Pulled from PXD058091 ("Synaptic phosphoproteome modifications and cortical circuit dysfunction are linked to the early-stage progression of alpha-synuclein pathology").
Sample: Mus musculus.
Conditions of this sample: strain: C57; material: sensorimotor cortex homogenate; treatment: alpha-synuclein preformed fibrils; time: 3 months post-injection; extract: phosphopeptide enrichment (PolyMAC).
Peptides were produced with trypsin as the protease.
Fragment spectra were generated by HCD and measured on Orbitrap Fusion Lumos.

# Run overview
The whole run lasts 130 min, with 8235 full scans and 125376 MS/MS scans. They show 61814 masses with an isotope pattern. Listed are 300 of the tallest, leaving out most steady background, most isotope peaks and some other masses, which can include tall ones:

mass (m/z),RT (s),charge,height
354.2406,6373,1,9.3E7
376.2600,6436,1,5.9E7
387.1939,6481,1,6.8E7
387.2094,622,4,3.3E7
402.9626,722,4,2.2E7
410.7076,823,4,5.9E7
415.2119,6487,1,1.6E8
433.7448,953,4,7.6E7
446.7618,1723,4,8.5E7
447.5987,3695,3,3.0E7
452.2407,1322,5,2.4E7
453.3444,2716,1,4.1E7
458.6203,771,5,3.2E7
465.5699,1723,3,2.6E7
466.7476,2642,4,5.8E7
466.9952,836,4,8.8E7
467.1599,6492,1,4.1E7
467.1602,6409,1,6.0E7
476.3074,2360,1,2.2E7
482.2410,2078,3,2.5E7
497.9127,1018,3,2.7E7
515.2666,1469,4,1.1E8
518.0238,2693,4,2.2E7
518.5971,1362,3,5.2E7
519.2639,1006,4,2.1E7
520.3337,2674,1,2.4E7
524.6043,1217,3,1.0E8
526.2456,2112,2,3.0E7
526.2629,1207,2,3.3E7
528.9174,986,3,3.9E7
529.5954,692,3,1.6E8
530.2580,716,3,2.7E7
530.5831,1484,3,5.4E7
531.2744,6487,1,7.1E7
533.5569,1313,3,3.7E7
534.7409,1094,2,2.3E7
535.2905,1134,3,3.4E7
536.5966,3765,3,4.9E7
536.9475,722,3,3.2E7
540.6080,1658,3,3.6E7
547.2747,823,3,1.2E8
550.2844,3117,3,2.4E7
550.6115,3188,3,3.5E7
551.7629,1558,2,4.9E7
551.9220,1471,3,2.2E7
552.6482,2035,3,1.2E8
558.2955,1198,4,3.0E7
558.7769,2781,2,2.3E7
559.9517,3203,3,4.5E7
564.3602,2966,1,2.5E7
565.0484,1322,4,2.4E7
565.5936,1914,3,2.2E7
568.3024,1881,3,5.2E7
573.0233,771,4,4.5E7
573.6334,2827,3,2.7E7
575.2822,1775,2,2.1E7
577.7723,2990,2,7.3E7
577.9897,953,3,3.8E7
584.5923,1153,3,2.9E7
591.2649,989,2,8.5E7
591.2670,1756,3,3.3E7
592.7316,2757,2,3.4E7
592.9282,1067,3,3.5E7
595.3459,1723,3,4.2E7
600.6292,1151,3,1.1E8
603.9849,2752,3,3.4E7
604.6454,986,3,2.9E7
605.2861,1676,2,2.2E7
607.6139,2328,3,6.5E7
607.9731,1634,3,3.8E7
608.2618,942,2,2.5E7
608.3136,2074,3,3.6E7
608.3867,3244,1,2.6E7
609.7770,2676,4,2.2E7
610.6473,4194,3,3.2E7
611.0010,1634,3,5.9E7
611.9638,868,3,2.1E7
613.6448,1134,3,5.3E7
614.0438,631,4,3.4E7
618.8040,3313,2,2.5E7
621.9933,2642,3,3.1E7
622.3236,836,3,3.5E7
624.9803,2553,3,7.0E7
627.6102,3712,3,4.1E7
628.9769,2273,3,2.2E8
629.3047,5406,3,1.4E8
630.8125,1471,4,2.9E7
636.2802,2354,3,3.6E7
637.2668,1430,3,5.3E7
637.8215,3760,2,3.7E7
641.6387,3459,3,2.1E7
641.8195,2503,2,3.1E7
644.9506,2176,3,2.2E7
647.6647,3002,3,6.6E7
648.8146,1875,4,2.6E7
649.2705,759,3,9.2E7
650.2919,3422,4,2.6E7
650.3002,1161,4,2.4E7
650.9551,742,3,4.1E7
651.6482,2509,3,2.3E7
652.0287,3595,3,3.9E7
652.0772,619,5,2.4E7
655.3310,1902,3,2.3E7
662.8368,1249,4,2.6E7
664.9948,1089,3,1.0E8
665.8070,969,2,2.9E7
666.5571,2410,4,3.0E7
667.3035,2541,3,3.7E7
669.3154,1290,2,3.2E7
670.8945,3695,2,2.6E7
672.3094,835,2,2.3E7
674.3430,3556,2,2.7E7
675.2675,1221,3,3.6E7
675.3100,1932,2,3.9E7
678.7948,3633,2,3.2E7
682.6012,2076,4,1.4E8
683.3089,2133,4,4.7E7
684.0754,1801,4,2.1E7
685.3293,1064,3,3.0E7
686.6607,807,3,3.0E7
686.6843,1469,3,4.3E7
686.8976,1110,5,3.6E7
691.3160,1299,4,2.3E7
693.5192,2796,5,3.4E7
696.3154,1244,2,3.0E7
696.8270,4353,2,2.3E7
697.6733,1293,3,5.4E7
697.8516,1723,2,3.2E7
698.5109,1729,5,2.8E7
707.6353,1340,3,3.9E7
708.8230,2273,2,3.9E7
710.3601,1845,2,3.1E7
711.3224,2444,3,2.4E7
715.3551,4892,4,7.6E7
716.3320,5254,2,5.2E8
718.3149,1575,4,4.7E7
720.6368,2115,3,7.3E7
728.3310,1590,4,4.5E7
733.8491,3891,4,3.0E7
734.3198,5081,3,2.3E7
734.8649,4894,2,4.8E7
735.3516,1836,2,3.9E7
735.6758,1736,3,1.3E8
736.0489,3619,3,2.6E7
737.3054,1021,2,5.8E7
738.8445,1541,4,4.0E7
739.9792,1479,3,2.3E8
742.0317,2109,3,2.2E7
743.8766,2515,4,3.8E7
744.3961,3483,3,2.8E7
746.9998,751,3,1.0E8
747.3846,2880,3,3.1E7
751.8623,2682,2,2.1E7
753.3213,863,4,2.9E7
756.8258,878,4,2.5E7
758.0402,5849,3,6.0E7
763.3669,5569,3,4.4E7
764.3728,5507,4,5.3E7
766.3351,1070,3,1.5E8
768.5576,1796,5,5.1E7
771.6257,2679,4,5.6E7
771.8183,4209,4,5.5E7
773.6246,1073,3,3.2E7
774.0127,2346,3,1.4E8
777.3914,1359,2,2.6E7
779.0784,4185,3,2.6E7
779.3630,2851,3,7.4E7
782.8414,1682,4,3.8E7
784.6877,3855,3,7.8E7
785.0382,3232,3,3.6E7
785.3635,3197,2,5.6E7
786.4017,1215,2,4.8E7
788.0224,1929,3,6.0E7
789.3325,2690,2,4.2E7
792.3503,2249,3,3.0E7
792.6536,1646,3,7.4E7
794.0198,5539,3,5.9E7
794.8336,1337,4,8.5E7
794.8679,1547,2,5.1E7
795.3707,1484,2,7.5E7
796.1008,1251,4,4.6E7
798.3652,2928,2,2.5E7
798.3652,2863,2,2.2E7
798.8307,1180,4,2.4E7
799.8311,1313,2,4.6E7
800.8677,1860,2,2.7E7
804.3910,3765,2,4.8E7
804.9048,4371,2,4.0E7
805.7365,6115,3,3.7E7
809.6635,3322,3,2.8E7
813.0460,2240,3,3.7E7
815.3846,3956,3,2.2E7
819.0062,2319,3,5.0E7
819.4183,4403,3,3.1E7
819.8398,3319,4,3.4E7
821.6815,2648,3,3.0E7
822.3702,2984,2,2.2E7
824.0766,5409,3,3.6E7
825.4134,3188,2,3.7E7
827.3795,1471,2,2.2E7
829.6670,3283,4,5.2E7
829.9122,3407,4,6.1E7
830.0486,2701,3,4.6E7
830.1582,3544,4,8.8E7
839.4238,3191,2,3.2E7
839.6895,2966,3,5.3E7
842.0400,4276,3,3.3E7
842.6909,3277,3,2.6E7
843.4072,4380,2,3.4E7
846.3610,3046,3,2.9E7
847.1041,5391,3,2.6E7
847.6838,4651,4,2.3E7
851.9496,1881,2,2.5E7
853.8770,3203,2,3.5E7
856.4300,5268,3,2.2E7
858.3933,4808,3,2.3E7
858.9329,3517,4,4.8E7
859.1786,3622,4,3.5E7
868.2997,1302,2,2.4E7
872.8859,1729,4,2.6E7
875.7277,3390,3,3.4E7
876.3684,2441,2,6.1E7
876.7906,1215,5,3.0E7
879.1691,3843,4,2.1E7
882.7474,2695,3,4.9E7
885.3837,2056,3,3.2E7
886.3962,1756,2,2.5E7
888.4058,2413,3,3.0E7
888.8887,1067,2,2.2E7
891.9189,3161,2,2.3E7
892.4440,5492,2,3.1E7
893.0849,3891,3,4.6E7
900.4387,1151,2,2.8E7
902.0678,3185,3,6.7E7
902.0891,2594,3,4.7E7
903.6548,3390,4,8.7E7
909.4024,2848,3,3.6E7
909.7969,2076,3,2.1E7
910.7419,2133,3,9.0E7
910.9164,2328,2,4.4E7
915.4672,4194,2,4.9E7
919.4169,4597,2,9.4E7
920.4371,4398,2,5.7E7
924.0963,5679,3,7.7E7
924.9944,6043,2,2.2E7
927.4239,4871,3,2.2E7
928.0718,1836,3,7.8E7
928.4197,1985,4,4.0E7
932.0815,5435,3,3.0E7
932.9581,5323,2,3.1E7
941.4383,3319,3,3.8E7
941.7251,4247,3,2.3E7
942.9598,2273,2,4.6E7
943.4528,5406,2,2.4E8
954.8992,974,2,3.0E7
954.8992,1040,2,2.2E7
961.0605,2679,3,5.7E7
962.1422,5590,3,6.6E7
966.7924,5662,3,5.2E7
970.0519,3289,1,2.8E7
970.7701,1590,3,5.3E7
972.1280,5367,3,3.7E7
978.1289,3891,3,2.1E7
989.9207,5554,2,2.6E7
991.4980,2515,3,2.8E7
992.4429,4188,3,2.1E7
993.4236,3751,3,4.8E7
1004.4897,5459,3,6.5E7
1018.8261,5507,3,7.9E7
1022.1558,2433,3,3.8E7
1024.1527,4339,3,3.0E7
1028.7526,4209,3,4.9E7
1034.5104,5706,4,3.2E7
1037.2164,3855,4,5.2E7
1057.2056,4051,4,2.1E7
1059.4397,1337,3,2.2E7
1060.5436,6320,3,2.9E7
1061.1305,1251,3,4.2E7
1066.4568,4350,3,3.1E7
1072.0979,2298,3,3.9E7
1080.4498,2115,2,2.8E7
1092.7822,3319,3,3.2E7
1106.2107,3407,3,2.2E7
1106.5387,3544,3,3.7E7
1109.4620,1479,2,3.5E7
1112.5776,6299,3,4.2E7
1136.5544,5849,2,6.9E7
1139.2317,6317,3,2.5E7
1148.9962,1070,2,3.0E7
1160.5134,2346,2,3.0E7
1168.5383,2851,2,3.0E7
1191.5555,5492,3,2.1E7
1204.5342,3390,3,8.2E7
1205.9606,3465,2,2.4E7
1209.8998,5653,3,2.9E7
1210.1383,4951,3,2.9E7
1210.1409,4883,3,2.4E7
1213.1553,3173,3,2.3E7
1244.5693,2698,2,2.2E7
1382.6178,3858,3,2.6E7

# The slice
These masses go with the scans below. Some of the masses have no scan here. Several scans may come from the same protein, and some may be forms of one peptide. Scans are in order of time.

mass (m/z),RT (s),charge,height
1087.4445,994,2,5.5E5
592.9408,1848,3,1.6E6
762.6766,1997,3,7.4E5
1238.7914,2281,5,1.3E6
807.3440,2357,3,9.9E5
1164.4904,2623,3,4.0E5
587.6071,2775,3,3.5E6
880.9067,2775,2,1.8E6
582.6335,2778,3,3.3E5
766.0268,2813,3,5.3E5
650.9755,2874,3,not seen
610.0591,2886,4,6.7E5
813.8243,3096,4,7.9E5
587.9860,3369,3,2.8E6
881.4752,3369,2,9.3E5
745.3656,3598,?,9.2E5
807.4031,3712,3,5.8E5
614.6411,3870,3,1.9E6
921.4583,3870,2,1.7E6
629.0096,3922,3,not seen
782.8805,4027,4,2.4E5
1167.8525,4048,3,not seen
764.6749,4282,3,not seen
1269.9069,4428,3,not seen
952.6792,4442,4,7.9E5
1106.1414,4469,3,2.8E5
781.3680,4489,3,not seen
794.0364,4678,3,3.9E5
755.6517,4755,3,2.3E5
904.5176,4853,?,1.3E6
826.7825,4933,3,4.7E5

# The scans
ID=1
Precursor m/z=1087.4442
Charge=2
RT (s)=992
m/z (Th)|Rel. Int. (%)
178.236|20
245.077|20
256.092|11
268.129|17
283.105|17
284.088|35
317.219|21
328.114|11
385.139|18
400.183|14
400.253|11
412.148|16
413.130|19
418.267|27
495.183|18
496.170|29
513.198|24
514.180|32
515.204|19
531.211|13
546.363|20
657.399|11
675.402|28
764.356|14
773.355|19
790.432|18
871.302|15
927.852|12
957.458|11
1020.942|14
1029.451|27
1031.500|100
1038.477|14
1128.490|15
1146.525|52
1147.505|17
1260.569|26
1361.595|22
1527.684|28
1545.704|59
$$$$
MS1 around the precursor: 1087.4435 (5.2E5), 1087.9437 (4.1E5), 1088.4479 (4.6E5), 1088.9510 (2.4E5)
Top candidate: QGDETPS[Phospho]TNN[Deamidated]GSDDEKTGLK - 65%; QGDETPS[Phospho]TN[Deamidated]NGSDDEKTGLK - 25%
Protein: Rab GTPase-activating protein 1 (Rabgap1, A2AWA9)
Fragment assignments for the leading candidate: {"internal-DE": 245.08, "b3-H2O": 283.11, "b3-NH3": 284.09, "y3": 317.22, "y4-H2O": 400.25, "b4-H2O": 412.15, "b4-NH3": 413.13, "y4": 418.27, "b5-H2O": 513.20, "b5-NH3": 514.18, "y5": 546.36, "y6-H2O": 657.40, "y6": 675.40, "y15-H3PO4++": 773.36, "y7": 790.43, "y10-H2O": 1031.50, "y11-H2O": 1146.53, "y11-NH3": 1147.51, "y12-H2O": 1260.57, "y15-H3PO4": 1545.70}

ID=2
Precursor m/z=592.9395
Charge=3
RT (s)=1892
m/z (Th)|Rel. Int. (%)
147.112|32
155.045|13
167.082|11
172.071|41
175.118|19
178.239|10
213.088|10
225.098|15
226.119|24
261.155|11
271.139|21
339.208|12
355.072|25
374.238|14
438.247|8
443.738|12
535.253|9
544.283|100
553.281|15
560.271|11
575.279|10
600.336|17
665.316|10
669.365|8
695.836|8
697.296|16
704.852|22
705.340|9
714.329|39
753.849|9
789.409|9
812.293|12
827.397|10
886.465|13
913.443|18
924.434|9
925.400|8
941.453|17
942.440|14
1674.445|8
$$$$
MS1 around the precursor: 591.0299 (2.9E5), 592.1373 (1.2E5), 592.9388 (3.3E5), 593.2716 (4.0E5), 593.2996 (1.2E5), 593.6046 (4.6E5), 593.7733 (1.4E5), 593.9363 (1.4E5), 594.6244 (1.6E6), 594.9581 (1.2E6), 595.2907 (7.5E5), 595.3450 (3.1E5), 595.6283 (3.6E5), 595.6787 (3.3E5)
Top candidate: GNVLASHSPM[Oxidation]S[Phospho]PENIK - 95%
Protein: Dedicator of cytokinesis protein 3 (Dock3, Q8CIQ7)
Fragment assignments: {"y1": 147.11, "b2-NH3": 155.05, "b2": 172.07, "b3": 271.14, "y3": 374.24, "precursor-H3PO4+++": 560.27, "y5": 600.34, "y12++": 697.30, "y13-H3PO4++": 704.85, "y8-H3PO4": 913.44}

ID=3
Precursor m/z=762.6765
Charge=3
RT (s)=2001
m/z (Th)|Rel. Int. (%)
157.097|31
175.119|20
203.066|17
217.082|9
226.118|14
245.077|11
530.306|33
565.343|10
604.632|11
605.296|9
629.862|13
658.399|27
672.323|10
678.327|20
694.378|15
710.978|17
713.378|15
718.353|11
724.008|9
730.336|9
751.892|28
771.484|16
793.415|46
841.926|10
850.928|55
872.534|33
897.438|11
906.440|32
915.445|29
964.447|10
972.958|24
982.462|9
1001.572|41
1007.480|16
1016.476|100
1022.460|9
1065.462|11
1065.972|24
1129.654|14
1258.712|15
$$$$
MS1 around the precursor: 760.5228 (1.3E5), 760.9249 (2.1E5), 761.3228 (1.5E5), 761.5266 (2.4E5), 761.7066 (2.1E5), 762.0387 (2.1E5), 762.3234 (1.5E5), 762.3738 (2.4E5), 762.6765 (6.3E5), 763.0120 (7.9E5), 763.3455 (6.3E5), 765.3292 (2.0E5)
Top candidate: GVSDEDT[Phospho]DEEKETLKNQLR - 99%
Protein: Rab GTPase-activating protein 1 (Rabgap1, A2AWA9)
Fragment assignments: {"b2": 157.10, "y1": 175.12, "internal-SD": 203.07, "internal-DE-CO": 217.08, "b3-H2O": 226.12, "internal-DE": 245.08, "y4": 530.31, "y9++": 565.34, "y10++": 629.86, "y5": 658.40, "y11++": 694.38, "y12++": 751.89, "y6": 771.48, "y13-H3PO4++": 793.42, "y14-H3PO4++": 850.93, "y7": 872.53, "y15-H3PO4++": 915.45, "y15++": 964.45, "y16-H3PO4++": 972.96, "y8": 1001.57, "b18-H3PO4++": 1007.48, "y17-H3PO4++": 1016.48, "y17++": 1065.46, "y17++ iso1": 1065.97, "y9": 1129.65, "y10": 1258.71}

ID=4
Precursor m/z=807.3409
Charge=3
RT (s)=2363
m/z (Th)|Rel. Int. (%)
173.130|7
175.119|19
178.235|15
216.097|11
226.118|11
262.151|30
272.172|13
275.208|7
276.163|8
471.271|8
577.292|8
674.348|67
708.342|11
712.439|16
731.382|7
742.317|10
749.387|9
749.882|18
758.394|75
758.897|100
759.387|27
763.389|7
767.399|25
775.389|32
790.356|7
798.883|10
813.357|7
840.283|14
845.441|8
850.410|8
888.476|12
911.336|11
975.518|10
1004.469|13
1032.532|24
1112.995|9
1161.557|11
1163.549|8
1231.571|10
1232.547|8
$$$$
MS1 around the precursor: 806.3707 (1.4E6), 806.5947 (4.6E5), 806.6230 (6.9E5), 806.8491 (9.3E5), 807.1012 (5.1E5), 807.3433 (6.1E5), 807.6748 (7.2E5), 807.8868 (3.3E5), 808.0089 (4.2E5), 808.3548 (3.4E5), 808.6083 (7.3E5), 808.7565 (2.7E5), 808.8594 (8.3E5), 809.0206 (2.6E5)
Top candidate: RNS[Phospho]EGSEASC[Carbamidomethyl]TEGSLTPSLDSR - 60%; RNSEGS[Phospho]EASC[Carbamidomethyl]TEGSLTPSLDSR - 40%
Protein: Rho GTPase-activating protein 21 (Arhgap21, Q6DFV3)
Fragment assignments for the leading candidate: {"y1": 175.12, "y2": 262.15, "y5": 577.29, "y6": 674.35, "b7-H3PO4": 742.32, "y7": 775.39, "b8-H3PO4": 813.36, "b7": 840.28, "y8": 888.48, "b8": 911.34, "y9": 975.52, "y10": 1032.53, "y11": 1161.56}

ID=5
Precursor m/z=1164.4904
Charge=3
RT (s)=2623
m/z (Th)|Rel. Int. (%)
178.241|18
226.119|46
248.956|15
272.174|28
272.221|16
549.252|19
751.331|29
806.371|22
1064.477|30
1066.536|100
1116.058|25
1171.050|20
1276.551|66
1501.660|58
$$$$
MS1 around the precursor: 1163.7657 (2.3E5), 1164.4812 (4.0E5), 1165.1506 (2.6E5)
Top candidate: LQGEHS[Phospho]QNGEEEEAEIQPQPDGEESISDAEK via the M+2 peak - 45%; LQGEHS[Phospho]QN[Deamidated]GEEEEAEIQPQPDGEESISDAEK via the M+1 peak - 10%
Protein: RILP-like protein 1 (Rilpl1, Q9JJC6), if the peptide is right
Fragment assignments for the leading candidate: {"internal-QP": 226.12, "y5": 549.25, "y14++": 751.33, "y15-H2O++": 806.37, "y10": 1064.48, "y12": 1276.55, "y14": 1501.66}

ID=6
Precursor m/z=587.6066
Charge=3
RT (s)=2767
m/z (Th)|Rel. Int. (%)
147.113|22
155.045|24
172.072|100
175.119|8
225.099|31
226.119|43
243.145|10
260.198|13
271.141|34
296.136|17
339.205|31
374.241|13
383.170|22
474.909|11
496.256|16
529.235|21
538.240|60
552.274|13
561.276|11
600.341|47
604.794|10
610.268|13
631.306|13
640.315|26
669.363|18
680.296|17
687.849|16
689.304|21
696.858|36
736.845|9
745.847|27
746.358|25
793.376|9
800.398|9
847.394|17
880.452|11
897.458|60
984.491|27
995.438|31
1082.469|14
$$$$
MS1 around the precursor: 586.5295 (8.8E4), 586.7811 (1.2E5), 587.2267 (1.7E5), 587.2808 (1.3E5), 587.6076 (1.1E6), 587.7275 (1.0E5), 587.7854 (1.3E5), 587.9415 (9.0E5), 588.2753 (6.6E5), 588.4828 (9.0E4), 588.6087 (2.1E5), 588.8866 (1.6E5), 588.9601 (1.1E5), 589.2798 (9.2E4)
Against scan 2, this peptide measures about 16.00 Da lighter. Shared peaks include that scan's b2, b3, y1, y3 and y5. Moved by the same mass, divided by the ion's charge: that scan's y12++ to 689.30.
Top candidate: GNVLASHSPMS[Phospho]PENIK - 99%
Protein: Dedicator of cytokinesis protein 3 (Dock3, Q8CIQ7)
Fragment assignments: {"y1": 147.11, "b2-NH3": 155.05, "b2": 172.07, "internal-SH": 225.10, "a3": 243.15, "y2": 260.20, "b3": 271.14, "internal-ASH": 296.14, "y3": 374.24, "internal-ASHS": 383.17, "y10-H3PO4++": 561.28, "y5": 600.34, "y11-H3PO4++": 604.79, "y10++": 610.27, "y12-H3PO4++": 640.32, "y6-H3PO4": 669.36, "y12-H2O++": 680.30, "y12++": 689.30, "y13-H3PO4++": 696.86, "y13-H2O++": 736.85, "y13++": 745.85, "y7-H3PO4": 800.40, "y8-H3PO4": 897.46, "y9-H3PO4": 984.49, "y8": 995.44, "y9": 1082.47}

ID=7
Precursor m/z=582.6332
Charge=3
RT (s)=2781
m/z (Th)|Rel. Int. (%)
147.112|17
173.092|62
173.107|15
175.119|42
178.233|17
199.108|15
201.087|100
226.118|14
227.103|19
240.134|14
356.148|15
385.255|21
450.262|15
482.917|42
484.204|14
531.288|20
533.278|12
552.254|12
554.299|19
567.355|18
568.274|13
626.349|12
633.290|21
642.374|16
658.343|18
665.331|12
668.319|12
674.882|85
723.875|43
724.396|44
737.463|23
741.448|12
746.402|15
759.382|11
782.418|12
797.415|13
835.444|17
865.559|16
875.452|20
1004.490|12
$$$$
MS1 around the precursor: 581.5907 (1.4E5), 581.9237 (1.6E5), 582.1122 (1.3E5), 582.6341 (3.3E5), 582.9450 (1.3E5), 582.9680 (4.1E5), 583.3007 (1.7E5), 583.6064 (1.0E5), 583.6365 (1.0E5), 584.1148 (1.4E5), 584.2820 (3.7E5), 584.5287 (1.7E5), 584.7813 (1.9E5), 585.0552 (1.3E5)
Top candidate: AEVPEEQKAVLS[Phospho]PIR - 99%
Protein: [F-actin]-monooxygenase MICAL3 (Mical3, Q8CJ19)
Fragment assignments: {"a2": 173.09, "y1": 175.12, "internal-PE-CO": 199.11, "b2": 201.09, "internal-PE": 227.10, "y3": 385.26, "y12+++": 482.92, "internal-PEEQ": 484.20, "y4": 552.25, "y5-H3PO4": 567.36, "y11-H3PO4++": 626.35, "y5": 665.33, "y12-H3PO4++": 674.88, "y12++": 723.88, "y7-H3PO4": 737.46, "y6-H2O": 746.40, "y7": 835.44, "y8-H3PO4": 865.56}

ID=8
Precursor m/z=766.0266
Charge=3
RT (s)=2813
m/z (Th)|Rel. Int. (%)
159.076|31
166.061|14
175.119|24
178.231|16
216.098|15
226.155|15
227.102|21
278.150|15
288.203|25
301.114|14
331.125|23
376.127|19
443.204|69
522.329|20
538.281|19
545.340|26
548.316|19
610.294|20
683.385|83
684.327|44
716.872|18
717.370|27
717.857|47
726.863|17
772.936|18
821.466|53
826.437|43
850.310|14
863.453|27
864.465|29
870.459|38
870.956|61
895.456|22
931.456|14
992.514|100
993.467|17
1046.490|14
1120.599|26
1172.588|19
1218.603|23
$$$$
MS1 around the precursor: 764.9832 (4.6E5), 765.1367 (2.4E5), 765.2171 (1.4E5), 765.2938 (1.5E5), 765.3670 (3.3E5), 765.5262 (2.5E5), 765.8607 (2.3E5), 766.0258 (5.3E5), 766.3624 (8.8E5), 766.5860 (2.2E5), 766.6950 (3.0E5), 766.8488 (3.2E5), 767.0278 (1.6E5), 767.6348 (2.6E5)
Top candidate: SAGDQPPLLTPKS[Phospho]PS[Phospho]DKELR - 85%; SAGDQPPLLT[Phospho]PKSPS[Phospho]DKELR - 10%
Protein: [F-actin]-monooxygenase MICAL3 (Mical3, Q8CJ19)
Fragment assignments for the leading candidate: {"b2": 159.08, "y1": 175.12, "b3": 216.10, "y2": 288.20, "internal-GDQ": 301.11, "b4": 331.13, "internal-PPLLT": 522.33, "y4": 545.34, "y7-H3PO4": 826.44, "y15-H3PO4++": 870.46, "y15-H3PO4++ iso1": 870.96}

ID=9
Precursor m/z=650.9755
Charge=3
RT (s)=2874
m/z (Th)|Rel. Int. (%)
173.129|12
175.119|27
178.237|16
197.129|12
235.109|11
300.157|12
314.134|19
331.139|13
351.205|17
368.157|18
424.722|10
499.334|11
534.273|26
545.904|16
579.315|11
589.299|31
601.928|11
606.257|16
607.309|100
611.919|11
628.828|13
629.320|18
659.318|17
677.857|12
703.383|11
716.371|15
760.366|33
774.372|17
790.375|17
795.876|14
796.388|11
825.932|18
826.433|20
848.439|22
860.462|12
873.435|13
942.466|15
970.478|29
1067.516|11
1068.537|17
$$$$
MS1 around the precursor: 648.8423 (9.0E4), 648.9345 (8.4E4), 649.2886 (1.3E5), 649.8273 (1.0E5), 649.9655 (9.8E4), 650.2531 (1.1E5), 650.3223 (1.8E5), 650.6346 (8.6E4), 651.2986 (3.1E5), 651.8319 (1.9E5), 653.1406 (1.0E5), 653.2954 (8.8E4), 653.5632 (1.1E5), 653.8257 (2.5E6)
Top candidate: SASQGALTS[Phospho]PPVSFNNHR via the M+1 peak - 40%; S[Phospho]ASQGALTSPPVSFNNHR via the M+1 peak - 10%; SASQGALT[Phospho]SPPVSFNNHR via the M+1 peak - 10%; SAS[Phospho]QGALTSPPVSFNNHR via the M+1 peak - 5%
Protein: Rho GTPase-activating protein 21 (Arhgap21, Q6DFV3), if the peptide is right
Fragment assignments for the leading candidate: {"y1": 175.12, "y9++": 534.27, "internal-PVSFNN": 659.32, "b8": 716.37, "y13++": 760.37, "y6": 774.37, "y7": 873.44, "y8": 970.48}

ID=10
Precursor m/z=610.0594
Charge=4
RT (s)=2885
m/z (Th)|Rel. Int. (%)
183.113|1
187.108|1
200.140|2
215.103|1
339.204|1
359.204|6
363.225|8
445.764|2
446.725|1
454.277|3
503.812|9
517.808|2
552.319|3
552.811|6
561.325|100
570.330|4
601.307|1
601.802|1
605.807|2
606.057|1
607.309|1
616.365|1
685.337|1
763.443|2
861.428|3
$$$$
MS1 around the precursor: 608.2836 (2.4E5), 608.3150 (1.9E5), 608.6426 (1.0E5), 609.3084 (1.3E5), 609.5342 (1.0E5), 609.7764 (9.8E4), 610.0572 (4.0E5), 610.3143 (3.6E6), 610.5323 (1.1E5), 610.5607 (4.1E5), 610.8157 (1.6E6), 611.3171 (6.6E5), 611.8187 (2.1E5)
Top candidate: QVGVFSPARS[Phospho]PGTEEAKSPLATK - 30%; QVGVFS[Phospho]PARSPGTEEAKSPLATK - 20%
Protein: [F-actin]-monooxygenase MICAL3 (Mical3, Q8CJ19), if the peptide is right
Fragment assignments for the leading candidate: {"a2": 200.14, "b6-NH3": 601.31, "precursor-NH3++++": 605.81, "precursor-NH3++++ iso1": 606.06, "y17+++": 607.31, "y6": 616.37, "y19+++": 685.34}

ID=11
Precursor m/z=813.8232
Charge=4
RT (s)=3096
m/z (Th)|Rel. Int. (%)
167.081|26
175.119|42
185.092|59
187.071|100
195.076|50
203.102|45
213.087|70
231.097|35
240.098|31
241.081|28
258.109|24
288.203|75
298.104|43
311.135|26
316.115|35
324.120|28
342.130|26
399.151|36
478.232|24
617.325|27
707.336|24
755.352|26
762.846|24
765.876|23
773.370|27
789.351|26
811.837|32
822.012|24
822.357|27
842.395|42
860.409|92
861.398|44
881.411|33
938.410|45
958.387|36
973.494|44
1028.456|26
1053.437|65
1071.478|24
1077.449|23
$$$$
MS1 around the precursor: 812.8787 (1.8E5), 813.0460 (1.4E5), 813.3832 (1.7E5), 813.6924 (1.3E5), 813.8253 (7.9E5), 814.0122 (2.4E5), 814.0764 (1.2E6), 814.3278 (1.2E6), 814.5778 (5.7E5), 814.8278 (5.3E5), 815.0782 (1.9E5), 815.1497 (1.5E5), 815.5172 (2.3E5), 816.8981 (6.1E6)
Top candidate: ETEGEEQAQYMHVGS[Phospho]C[Carbamidomethyl]QHLSSS[Phospho]AEELR - 40%; ETEGEEQAQYMHVGS[Phospho]C[Carbamidomethyl]QHLSS[Phospho]SAEELR - 40%
Protein: Potassium voltage-gated channel subfamily A member 3 (Kcna3, P16390)
Fragment assignments for the leading candidate: {"y1": 175.12, "a2": 203.10, "b2-H2O": 213.09, "b2": 231.10, "y2": 288.20, "internal-EGE-H2O": 298.10, "internal-EGE": 316.12, "b3-H2O": 342.13, "b4-H2O": 399.15, "y5": 617.33, "y7-H3PO4": 773.37, "y14-H3PO4++": 811.84, "y8-H3PO4": 860.41, "y8": 958.39, "y9-H3PO4": 973.49, "y9": 1071.48}

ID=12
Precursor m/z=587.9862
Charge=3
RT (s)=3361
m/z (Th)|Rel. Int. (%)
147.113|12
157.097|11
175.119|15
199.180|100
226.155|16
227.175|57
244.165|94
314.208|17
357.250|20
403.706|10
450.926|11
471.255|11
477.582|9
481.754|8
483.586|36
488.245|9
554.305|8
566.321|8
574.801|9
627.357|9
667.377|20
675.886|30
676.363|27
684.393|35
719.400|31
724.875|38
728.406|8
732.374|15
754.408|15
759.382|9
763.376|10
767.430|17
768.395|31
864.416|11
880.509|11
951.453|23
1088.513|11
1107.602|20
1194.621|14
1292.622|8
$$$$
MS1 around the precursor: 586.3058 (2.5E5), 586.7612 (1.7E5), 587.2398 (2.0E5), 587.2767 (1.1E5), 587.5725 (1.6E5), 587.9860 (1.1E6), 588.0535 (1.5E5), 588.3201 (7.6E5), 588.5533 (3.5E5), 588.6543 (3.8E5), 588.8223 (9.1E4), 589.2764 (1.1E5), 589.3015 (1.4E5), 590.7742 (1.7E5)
Top candidate: LLSPGTSKIT[Phospho]PTELPK - 85%
Protein: Intersectin-1 (Itsn1, Q9Z0R4)
Fragment assignments: {"y1": 147.11, "a2": 199.18, "y2-H2O": 226.16, "b2": 227.18, "y2": 244.17, "b3": 314.21, "y3": 357.25, "internal-PGTSK": 471.26, "y13+++": 483.59, "y12-H3PO4++": 627.36, "y13-H3PO4++": 675.89, "y6": 684.39, "y14-H3PO4++": 719.40, "y13++": 724.88, "y14-H2O++": 759.38, "b8-NH3": 767.43, "y14++": 768.40, "b9-NH3": 880.51}

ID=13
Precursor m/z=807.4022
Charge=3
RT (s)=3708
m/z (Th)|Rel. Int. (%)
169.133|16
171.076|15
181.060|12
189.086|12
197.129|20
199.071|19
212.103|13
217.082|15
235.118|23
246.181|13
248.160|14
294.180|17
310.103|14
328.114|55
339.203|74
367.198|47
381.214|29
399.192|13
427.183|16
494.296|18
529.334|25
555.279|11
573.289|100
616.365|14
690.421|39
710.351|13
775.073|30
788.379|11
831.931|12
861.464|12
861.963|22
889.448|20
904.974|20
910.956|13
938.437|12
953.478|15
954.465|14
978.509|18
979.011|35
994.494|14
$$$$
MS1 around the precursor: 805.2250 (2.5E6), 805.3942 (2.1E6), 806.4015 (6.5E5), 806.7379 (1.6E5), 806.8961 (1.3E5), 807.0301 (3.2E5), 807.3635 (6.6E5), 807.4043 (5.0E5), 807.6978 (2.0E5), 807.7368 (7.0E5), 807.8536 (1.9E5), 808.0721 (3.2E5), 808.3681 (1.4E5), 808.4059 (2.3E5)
Top candidate: [Gln->pyro-Glu]-QVGVFSPARS[Phospho]PGTEEAKSPLATK - 70%; [Gln->pyro-Glu]-QVGVFSPARSPGTEEAKS[Phospho]PLATK - 5%; [Gln->pyro-Glu]-QVGVFSPARSPGT[Phospho]EEAKSPLATK - 5%
Protein: [F-actin]-monooxygenase MICAL3 (Mical3, Q8CJ19)
Fragment assignments for the leading candidate: {"y2": 248.16, "a4": 339.20, "b4": 367.20, "y5": 529.33, "y6": 616.37, "y17-H3PO4++": 861.46, "y17-H3PO4++ iso1": 861.96, "y18-H3PO4++": 904.97, "y19-H3PO4++": 978.51, "y19-H3PO4++ iso1": 979.01, "b10-H3PO4": 994.49}

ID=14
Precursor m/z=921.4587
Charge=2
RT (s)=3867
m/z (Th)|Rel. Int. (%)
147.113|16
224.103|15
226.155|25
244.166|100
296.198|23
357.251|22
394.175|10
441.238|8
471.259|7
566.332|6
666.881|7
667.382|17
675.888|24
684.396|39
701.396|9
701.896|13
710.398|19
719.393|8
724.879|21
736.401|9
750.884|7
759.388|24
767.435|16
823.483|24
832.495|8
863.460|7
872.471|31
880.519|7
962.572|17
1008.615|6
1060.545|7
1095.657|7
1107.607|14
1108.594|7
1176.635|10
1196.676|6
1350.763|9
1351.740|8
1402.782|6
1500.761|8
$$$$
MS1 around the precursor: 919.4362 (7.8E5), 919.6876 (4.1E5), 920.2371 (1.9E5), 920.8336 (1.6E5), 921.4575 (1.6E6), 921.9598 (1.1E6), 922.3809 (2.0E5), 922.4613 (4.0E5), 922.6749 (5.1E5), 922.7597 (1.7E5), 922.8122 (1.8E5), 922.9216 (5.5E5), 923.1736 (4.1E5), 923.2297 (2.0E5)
Against scan 12, this peptide measures about 79.97 Da heavier. The peaks in common include that scan's y1, y2, y3, y6 and y13++. Moved by the same mass: scan 12's b3 to 394.18.
Top candidate: LLS[Phospho]PGTSKIT[Phospho]PTELPK - 99%
Protein: Intersectin-1 (Itsn1, Q9Z0R4)
Fragment assignments: {"y1": 147.11, "y2-H2O": 226.16, "y2": 244.17, "b3-H3PO4": 296.20, "y3": 357.25, "b3": 394.18, "internal-PTEL": 441.24, "internal-PGTSK": 471.26, "y13-H3PO4++": 675.89, "y6": 684.40, "y13++": 724.88, "b14-H3PO4++": 750.88, "y14-H3PO4++": 759.39, "y7-H3PO4": 767.44, "precursor-H3PO4++": 872.47, "y8-H3PO4": 880.52, "y9-H3PO4": 1008.62, "b10-H3PO4": 1060.55, "y10-H3PO4": 1095.66, "y11-H3PO4": 1196.68, "y13-H3PO4": 1350.76, "b14-H3PO4": 1500.76}

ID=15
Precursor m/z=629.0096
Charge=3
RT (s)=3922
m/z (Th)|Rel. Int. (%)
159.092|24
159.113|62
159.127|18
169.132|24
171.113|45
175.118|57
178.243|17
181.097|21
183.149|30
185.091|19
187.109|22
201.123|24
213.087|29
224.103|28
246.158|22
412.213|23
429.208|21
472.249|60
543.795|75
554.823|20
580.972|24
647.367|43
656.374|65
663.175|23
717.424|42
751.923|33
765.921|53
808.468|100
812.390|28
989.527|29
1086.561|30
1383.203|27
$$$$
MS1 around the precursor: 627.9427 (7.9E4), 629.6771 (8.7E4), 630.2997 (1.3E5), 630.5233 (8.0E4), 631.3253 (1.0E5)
Top candidate: AVLS[Phospho]PIRSQPVALPEAR via the M+1 peak - 90%
Protein: [F-actin]-monooxygenase MICAL3 (Mical3, Q8CJ19)
Fragment assignments: {"b2": 171.11, "y1": 175.12, "y2": 246.16, "y4": 472.25, "y6": 656.37, "y13++": 717.42, "y14-H3PO4++": 751.92, "y15-H3PO4++": 808.47}

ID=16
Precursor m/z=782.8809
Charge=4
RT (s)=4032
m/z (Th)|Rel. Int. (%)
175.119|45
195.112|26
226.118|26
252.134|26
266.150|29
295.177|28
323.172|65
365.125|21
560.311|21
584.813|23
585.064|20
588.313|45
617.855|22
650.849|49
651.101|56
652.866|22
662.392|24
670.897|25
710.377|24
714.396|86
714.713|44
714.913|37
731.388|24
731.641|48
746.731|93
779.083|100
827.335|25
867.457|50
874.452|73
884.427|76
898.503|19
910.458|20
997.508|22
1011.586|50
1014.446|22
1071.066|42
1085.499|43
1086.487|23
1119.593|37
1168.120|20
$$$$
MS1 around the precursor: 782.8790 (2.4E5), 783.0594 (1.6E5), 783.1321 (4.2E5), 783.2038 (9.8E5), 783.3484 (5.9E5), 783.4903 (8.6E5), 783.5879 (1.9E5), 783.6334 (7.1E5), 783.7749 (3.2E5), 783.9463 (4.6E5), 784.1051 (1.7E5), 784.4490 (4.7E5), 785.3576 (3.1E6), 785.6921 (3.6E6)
Top candidate: RLSPWEDLSQAPTMDS[Phospho]PLEKNPRPAGR - 50%; RLSPWEDLSQAPT[Phospho]MDSPLEKNPRPAGR - 10%
Protein: Phospholipid phosphatase-related protein type 2 (Plppr2, Q8VCY8), if the peptide is right
Fragment assignments for the leading candidate: {"y1": 175.12, "y11++": 617.86, "y16-H3PO4++": 874.45, "b7": 884.43, "b8": 997.51}

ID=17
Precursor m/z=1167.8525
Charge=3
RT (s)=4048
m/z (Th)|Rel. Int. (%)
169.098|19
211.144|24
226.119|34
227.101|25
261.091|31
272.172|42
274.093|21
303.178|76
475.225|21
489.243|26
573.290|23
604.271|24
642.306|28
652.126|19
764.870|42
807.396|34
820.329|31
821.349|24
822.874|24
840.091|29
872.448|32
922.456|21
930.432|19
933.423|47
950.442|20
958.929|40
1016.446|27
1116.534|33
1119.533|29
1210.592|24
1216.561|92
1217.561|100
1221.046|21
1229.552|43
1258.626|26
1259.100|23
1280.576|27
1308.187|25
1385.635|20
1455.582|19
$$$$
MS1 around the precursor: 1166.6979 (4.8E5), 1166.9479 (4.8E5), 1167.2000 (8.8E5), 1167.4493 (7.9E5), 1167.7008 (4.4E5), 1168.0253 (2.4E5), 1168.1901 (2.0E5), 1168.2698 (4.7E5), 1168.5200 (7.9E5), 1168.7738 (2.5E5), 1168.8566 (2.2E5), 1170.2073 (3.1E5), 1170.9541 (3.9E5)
Top candidate: GKETPEPLVEEGPQS[Phospho]PEGESQPWLTDDADQR - 45%; GKET[Phospho]PEPLVEEGPQSPEGESQPWLTDDADQR - 25%; GKETPEPLVEEGPQSPEGES[Phospho]QPWLTDDADQR - 20%
Protein: Capping protein-inhibiting regulator of actin dynamics (Cracd, Q5PR69)
Fragment assignments for the leading candidate: {"b2-NH3": 169.10, "y2": 303.18, "y4": 489.24, "y5": 604.27, "b6": 642.31, "y7": 820.33, "b15-NH3++": 821.35, "b18-H3PO4++": 922.46, "y8": 933.42, "y10": 1216.56, "y10 iso1": 1217.56}

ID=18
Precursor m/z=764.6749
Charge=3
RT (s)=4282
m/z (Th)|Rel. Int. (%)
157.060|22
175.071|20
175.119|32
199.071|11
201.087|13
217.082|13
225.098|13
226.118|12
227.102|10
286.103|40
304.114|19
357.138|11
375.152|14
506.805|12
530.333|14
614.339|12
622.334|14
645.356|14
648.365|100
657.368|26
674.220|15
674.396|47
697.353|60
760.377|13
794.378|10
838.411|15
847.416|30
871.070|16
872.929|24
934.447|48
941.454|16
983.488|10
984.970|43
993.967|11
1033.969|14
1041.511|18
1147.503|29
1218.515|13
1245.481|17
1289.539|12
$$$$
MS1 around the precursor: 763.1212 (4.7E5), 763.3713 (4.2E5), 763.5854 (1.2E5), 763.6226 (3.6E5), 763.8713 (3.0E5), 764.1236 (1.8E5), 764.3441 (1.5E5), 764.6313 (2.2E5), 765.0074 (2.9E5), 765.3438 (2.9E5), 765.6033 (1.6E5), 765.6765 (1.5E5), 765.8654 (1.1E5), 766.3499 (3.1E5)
Top candidate: RQLS[Phospho]FSEDSDLSSDDILER - 70%; RQLSFS[Phospho]EDSDLSSDDILER - 15%; RQLSFSEDS[Phospho]DLSSDDILER - 5%
Protein: [F-actin]-monooxygenase MICAL3 (Mical3, Q8CJ19)
Fragment assignments for the leading candidate: {"y1": 175.12, "y4": 530.33, "b5-H3PO4": 614.34, "y5": 645.36, "y6": 760.38, "y7": 847.42, "y8": 934.45, "b10-H3PO4": 1147.50, "b10": 1245.48}

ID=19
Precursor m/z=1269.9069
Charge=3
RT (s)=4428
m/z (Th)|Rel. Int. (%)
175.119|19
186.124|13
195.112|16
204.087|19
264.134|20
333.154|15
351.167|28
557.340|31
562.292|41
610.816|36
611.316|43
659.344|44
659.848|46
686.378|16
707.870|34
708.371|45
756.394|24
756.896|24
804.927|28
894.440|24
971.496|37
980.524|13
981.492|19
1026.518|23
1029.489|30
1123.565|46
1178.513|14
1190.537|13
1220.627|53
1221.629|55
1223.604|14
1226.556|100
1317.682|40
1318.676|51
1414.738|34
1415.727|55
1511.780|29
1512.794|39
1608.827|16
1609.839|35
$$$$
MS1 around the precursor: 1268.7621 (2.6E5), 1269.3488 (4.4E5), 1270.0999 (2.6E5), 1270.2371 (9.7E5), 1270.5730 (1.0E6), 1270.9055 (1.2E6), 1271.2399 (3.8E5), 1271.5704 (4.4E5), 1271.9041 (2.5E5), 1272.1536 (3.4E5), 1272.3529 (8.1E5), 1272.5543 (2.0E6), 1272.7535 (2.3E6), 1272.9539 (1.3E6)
Top candidate: no peptide assigned

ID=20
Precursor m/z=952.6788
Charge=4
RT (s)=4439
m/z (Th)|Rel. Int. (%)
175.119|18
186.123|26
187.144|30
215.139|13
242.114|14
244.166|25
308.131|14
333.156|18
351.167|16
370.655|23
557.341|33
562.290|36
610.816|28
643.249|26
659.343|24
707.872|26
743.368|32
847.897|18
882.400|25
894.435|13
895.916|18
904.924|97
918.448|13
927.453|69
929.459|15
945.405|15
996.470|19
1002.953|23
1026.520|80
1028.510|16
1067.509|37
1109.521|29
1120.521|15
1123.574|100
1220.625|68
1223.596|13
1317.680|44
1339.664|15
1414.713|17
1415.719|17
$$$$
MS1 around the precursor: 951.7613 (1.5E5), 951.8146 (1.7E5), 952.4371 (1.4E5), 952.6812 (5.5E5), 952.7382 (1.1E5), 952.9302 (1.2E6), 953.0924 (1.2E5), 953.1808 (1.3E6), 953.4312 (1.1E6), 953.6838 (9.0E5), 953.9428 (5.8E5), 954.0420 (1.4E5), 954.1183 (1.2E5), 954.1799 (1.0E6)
Top candidate: TLGSQSFNTSDSTMLT[Phospho]PPSS[Phospho]PPPPPPPNEEPATLR - 10%; TLGS[Phospho]QSFNTSDSTMLTPPSS[Phospho]PPPPPPPNEEPATLR - 5%; TLGSQS[Phospho]FNTSDSTMLTPPSS[Phospho]PPPPPPPNEEPATLR - 5%
Protein: [F-actin]-monooxygenase MICAL3 (Mical3, Q8CJ19), if the peptide is right
Fragment assignments for the leading candidate: {"y1": 175.12, "y3-H2O++": 186.12, "a2": 187.14, "b2": 215.14, "a3": 244.17, "y5": 557.34, "y10++": 562.29, "y11++": 610.82, "internal-PPSS[Phospho]PP": 643.25, "y12++": 659.34, "y13++": 707.87, "y8": 929.46, "y9": 1026.52, "y10": 1123.57, "y11": 1220.63, "y12": 1317.68}

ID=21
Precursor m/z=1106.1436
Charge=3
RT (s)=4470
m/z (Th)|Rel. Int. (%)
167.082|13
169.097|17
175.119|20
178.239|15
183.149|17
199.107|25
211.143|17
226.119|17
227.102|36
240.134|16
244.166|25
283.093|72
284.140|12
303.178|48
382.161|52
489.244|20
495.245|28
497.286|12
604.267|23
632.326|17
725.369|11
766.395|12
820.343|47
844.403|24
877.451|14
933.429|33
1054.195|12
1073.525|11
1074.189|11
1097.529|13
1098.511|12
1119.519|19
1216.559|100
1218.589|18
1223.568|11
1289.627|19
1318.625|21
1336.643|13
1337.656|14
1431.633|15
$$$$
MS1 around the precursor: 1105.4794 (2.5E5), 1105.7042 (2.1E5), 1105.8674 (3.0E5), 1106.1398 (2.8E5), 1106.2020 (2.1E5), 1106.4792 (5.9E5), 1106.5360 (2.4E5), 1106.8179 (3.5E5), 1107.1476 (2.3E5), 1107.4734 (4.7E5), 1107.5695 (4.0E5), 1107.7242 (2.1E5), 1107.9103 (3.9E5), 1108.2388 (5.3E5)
Top candidate: ETPEPLVEEGPQS[Phospho]PEGESQPWLTDDADQR - 60%; ET[Phospho]PEPLVEEGPQSPEGESQPWLTDDADQR - 25%
Protein: Capping protein-inhibiting regulator of actin dynamics (Cracd, Q5PR69)
Fragment assignments for the leading candidate: {"y1": 175.12, "y2": 303.18, "y4": 489.24, "y5": 604.27, "b7": 766.40, "y7": 820.34, "y8": 933.43, "y9": 1119.52, "y10": 1216.56, "y12": 1431.63}

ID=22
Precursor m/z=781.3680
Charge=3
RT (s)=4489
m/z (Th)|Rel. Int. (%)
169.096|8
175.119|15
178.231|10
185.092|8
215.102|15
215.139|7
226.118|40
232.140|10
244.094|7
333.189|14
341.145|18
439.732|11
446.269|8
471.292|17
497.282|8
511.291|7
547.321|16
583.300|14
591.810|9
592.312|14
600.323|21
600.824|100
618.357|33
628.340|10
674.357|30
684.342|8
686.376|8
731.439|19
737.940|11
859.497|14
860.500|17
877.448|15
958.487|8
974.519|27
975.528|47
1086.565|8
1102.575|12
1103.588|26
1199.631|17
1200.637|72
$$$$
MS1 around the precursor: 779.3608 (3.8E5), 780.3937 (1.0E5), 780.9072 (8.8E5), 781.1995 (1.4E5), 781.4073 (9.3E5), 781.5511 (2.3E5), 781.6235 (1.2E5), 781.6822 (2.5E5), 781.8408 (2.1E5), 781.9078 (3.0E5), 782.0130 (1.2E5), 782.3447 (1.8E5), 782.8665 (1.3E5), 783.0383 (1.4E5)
Top candidate: SQC[Carbamidomethyl]T[Phospho]PKVDFPQDQLATLTGR - 60%; S[Phospho]QC[Carbamidomethyl]TPKVDFPQDQLATLTGR - 40%
Protein: Malate dehydrogenase, mitochondrial (Mdh2, P08249)
Fragment assignments for the leading candidate: {"y1": 175.12, "y2": 232.14, "y3": 333.19, "internal-PQD": 341.15, "y4": 446.27, "y5": 547.32, "y11-NH3++": 591.81, "y11++": 600.32, "y6": 618.36, "y7": 731.44, "y8": 859.50, "y9": 974.52, "y10": 1102.58, "y11": 1199.63}

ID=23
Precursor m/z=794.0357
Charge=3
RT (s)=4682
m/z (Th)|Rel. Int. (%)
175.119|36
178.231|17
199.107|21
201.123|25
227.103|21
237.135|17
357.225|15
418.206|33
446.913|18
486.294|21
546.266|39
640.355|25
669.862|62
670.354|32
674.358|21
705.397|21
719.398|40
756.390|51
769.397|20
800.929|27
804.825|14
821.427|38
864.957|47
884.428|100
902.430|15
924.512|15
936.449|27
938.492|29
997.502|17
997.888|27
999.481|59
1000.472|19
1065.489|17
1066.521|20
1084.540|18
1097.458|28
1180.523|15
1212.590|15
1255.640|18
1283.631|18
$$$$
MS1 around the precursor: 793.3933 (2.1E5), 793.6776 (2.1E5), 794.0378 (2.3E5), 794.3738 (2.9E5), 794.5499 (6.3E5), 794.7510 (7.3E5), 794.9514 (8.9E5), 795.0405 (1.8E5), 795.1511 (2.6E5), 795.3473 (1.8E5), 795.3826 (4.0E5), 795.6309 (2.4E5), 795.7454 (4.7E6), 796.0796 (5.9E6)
Top candidate: RLSPWEDLSQAPTMDS[Phospho]PLEK - 95%
Protein: Phospholipid phosphatase-related protein type 2 (Plppr2, Q8VCY8)
Fragment assignments: {"b3": 357.23, "y4": 486.29, "b5": 640.36, "b6": 769.40, "b7": 884.43, "y8-H3PO4": 902.43, "b8": 997.50, "y9-H3PO4": 999.48, "b9-H2O": 1066.52, "b9": 1084.54, "y9": 1097.46, "b10": 1212.59, "a11": 1255.64, "b11": 1283.63}

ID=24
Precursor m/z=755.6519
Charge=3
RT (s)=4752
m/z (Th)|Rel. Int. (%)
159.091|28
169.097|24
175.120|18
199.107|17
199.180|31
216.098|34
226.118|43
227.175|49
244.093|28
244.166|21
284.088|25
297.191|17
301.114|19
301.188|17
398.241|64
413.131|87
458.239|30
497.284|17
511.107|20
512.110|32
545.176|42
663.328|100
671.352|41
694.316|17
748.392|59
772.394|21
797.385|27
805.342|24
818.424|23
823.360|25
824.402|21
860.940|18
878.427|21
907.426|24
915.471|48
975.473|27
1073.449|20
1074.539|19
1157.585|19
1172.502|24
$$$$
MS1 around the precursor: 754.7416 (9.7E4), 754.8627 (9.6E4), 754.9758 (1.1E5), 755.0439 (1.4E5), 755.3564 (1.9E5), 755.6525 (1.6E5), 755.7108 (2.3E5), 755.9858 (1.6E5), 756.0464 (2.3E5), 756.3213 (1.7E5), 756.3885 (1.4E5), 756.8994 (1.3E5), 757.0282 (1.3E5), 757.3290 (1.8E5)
Top candidate: DQGEPVS[Phospho]PSEDEPFSWPGPK - 70%; DQGEPVSPS[Phospho]EDEPFSWPGPK - 20%
Protein: Rho GTPase-activating protein 21 (Arhgap21, Q6DFV3)
Fragment assignments for the leading candidate: {"immonium W": 159.09, "a2": 216.10, "b2": 244.09, "y2": 244.17, "b3-NH3": 284.09, "b3": 301.11, "y3": 301.19, "y4": 398.24, "b4-NH3": 413.13, "y8++": 458.24, "y6": 671.35, "y7": 818.42, "y8": 915.47}

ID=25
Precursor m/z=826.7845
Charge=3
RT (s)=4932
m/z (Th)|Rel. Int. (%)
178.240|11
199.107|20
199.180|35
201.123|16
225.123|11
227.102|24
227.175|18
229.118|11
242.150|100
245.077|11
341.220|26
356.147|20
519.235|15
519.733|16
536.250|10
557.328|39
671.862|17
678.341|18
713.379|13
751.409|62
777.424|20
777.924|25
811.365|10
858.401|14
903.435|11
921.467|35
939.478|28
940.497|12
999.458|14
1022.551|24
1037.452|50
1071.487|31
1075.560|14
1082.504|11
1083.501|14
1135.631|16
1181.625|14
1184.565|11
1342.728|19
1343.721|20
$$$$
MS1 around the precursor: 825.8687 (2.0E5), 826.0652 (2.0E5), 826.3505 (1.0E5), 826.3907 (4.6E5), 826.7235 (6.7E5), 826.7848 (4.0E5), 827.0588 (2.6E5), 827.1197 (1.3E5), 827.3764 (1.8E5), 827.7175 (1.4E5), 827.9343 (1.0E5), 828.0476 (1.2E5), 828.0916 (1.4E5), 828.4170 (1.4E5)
Top candidate: unassigned

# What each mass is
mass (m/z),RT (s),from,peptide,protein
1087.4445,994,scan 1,QGDETPS[Phospho]TNN[Deamidated]GSDDEKTGLK (uncertain),Rabgap1
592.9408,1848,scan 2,GNVLASHSPM[Oxidation]S[Phospho]PENIK,Dock3
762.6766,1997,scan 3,GVSDEDT[Phospho]DEEKETLKNQLR,Rabgap1
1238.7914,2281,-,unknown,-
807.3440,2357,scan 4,RNS[Phospho]EGSEASC[Carbamidomethyl]TEGSLTPSLDSR (site uncertain),Arhgap21
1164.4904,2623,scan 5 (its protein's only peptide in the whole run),LQGEHS[Phospho]QNGEEEEAEIQPQPDGEESISDAEK via the M+2 peak (only a guess),"Rilpl1, if the peptide is right (rests on one peptide)"
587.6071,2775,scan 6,GNVLASHSPMS[Phospho]PENIK,Dock3
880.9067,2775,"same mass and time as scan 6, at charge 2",GNVLASHSPMS[Phospho]PENIK,Dock3
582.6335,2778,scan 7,AEVPEEQKAVLS[Phospho]PIR,Mical3
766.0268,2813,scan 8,SAGDQPPLLTPKS[Phospho]PS[Phospho]DKELR (site uncertain),Mical3
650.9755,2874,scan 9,SASQGALTS[Phospho]PPVSFNNHR via the M+1 peak (only a guess),"Arhgap21, if the peptide is right"
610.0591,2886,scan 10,QVGVFSPARS[Phospho]PGTEEAKSPLATK (only a guess),"Mical3, if the peptide is right"
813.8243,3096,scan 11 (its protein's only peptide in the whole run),ETEGEEQAQYMHVGS[Phospho]C[Carbamidomethyl]QHLSSS[Phospho]AEELR (site uncertain),Kcna3 (rests on one peptide)
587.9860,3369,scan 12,LLSPGTSKIT[Phospho]PTELPK,Itsn1
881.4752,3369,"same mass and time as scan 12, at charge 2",LLSPGTSKIT[Phospho]PTELPK,Itsn1
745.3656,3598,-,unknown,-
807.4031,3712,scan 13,[Gln->pyro-Glu]-QVGVFSPARS[Phospho]PGTEEAKSPLATK (site uncertain),Mical3
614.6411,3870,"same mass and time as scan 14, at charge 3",LLS[Phospho]PGTSKIT[Phospho]PTELPK,Itsn1
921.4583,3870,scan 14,LLS[Phospho]PGTSKIT[Phospho]PTELPK,Itsn1
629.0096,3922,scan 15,AVLS[Phospho]PIRSQPVALPEAR via the M+1 peak,Mical3
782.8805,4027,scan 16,RLSPWEDLSQAPTMDS[Phospho]PLEKNPRPAGR (only a guess),"Plppr2, if the peptide is right"
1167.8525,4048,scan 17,GKETPEPLVEEGPQS[Phospho]PEGESQPWLTDDADQR (site uncertain),Cracd
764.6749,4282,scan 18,RQLS[Phospho]FSEDSDLSSDDILER (site uncertain),Mical3
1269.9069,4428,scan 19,unknown,-
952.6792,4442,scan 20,TLGSQSFNTSDSTMLT[Phospho]PPSS[Phospho]PPPPPPPNEEPATLR (only a guess),"Mical3, if the peptide is right"
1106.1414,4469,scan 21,ETPEPLVEEGPQS[Phospho]PEGESQPWLTDDADQR (site uncertain),Cracd
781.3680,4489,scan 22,SQC[Carbamidomethyl]T[Phospho]PKVDFPQDQLATLTGR (site uncertain),Mdh2
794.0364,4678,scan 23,RLSPWEDLSQAPTMDS[Phospho]PLEK,Plppr2
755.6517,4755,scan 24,DQGEPVS[Phospho]PSEDEPFSWPGPK (site uncertain),Arhgap21
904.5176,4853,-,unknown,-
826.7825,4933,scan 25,unknown,-

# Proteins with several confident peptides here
- Scans 1 and 3: 2 peptides of Rab GTPase-activating protein 1 (Rabgap1, A2AWA9). These scans cover residues 31-50 and 985-1003 of its 1064 residues.
- Scans 4 and 24: 2 peptides of Rho GTPase-activating protein 21 (Arhgap21, Q6DFV3). These scans cover residues 36-55 and 1654-1675 of its 1945 residues. Scan 9 may belong here too.
- Scans 7, 8, 13, 15 and 18: 5 peptides of [F-actin]-monooxygenase MICAL3 (Mical3, Q8CJ19). These scans cover residues 1162-1184, 1205-1229, 1392-1411 and 1780-1798 of its 1993 residues. Scans 10 and 20 may belong here too.
- Scans 17 and 21: 2 peptides of Capping protein-inhibiting regulator of actin dynamics (Cracd, Q5PR69). These scans cover residues 479-509 of its 1291 residues.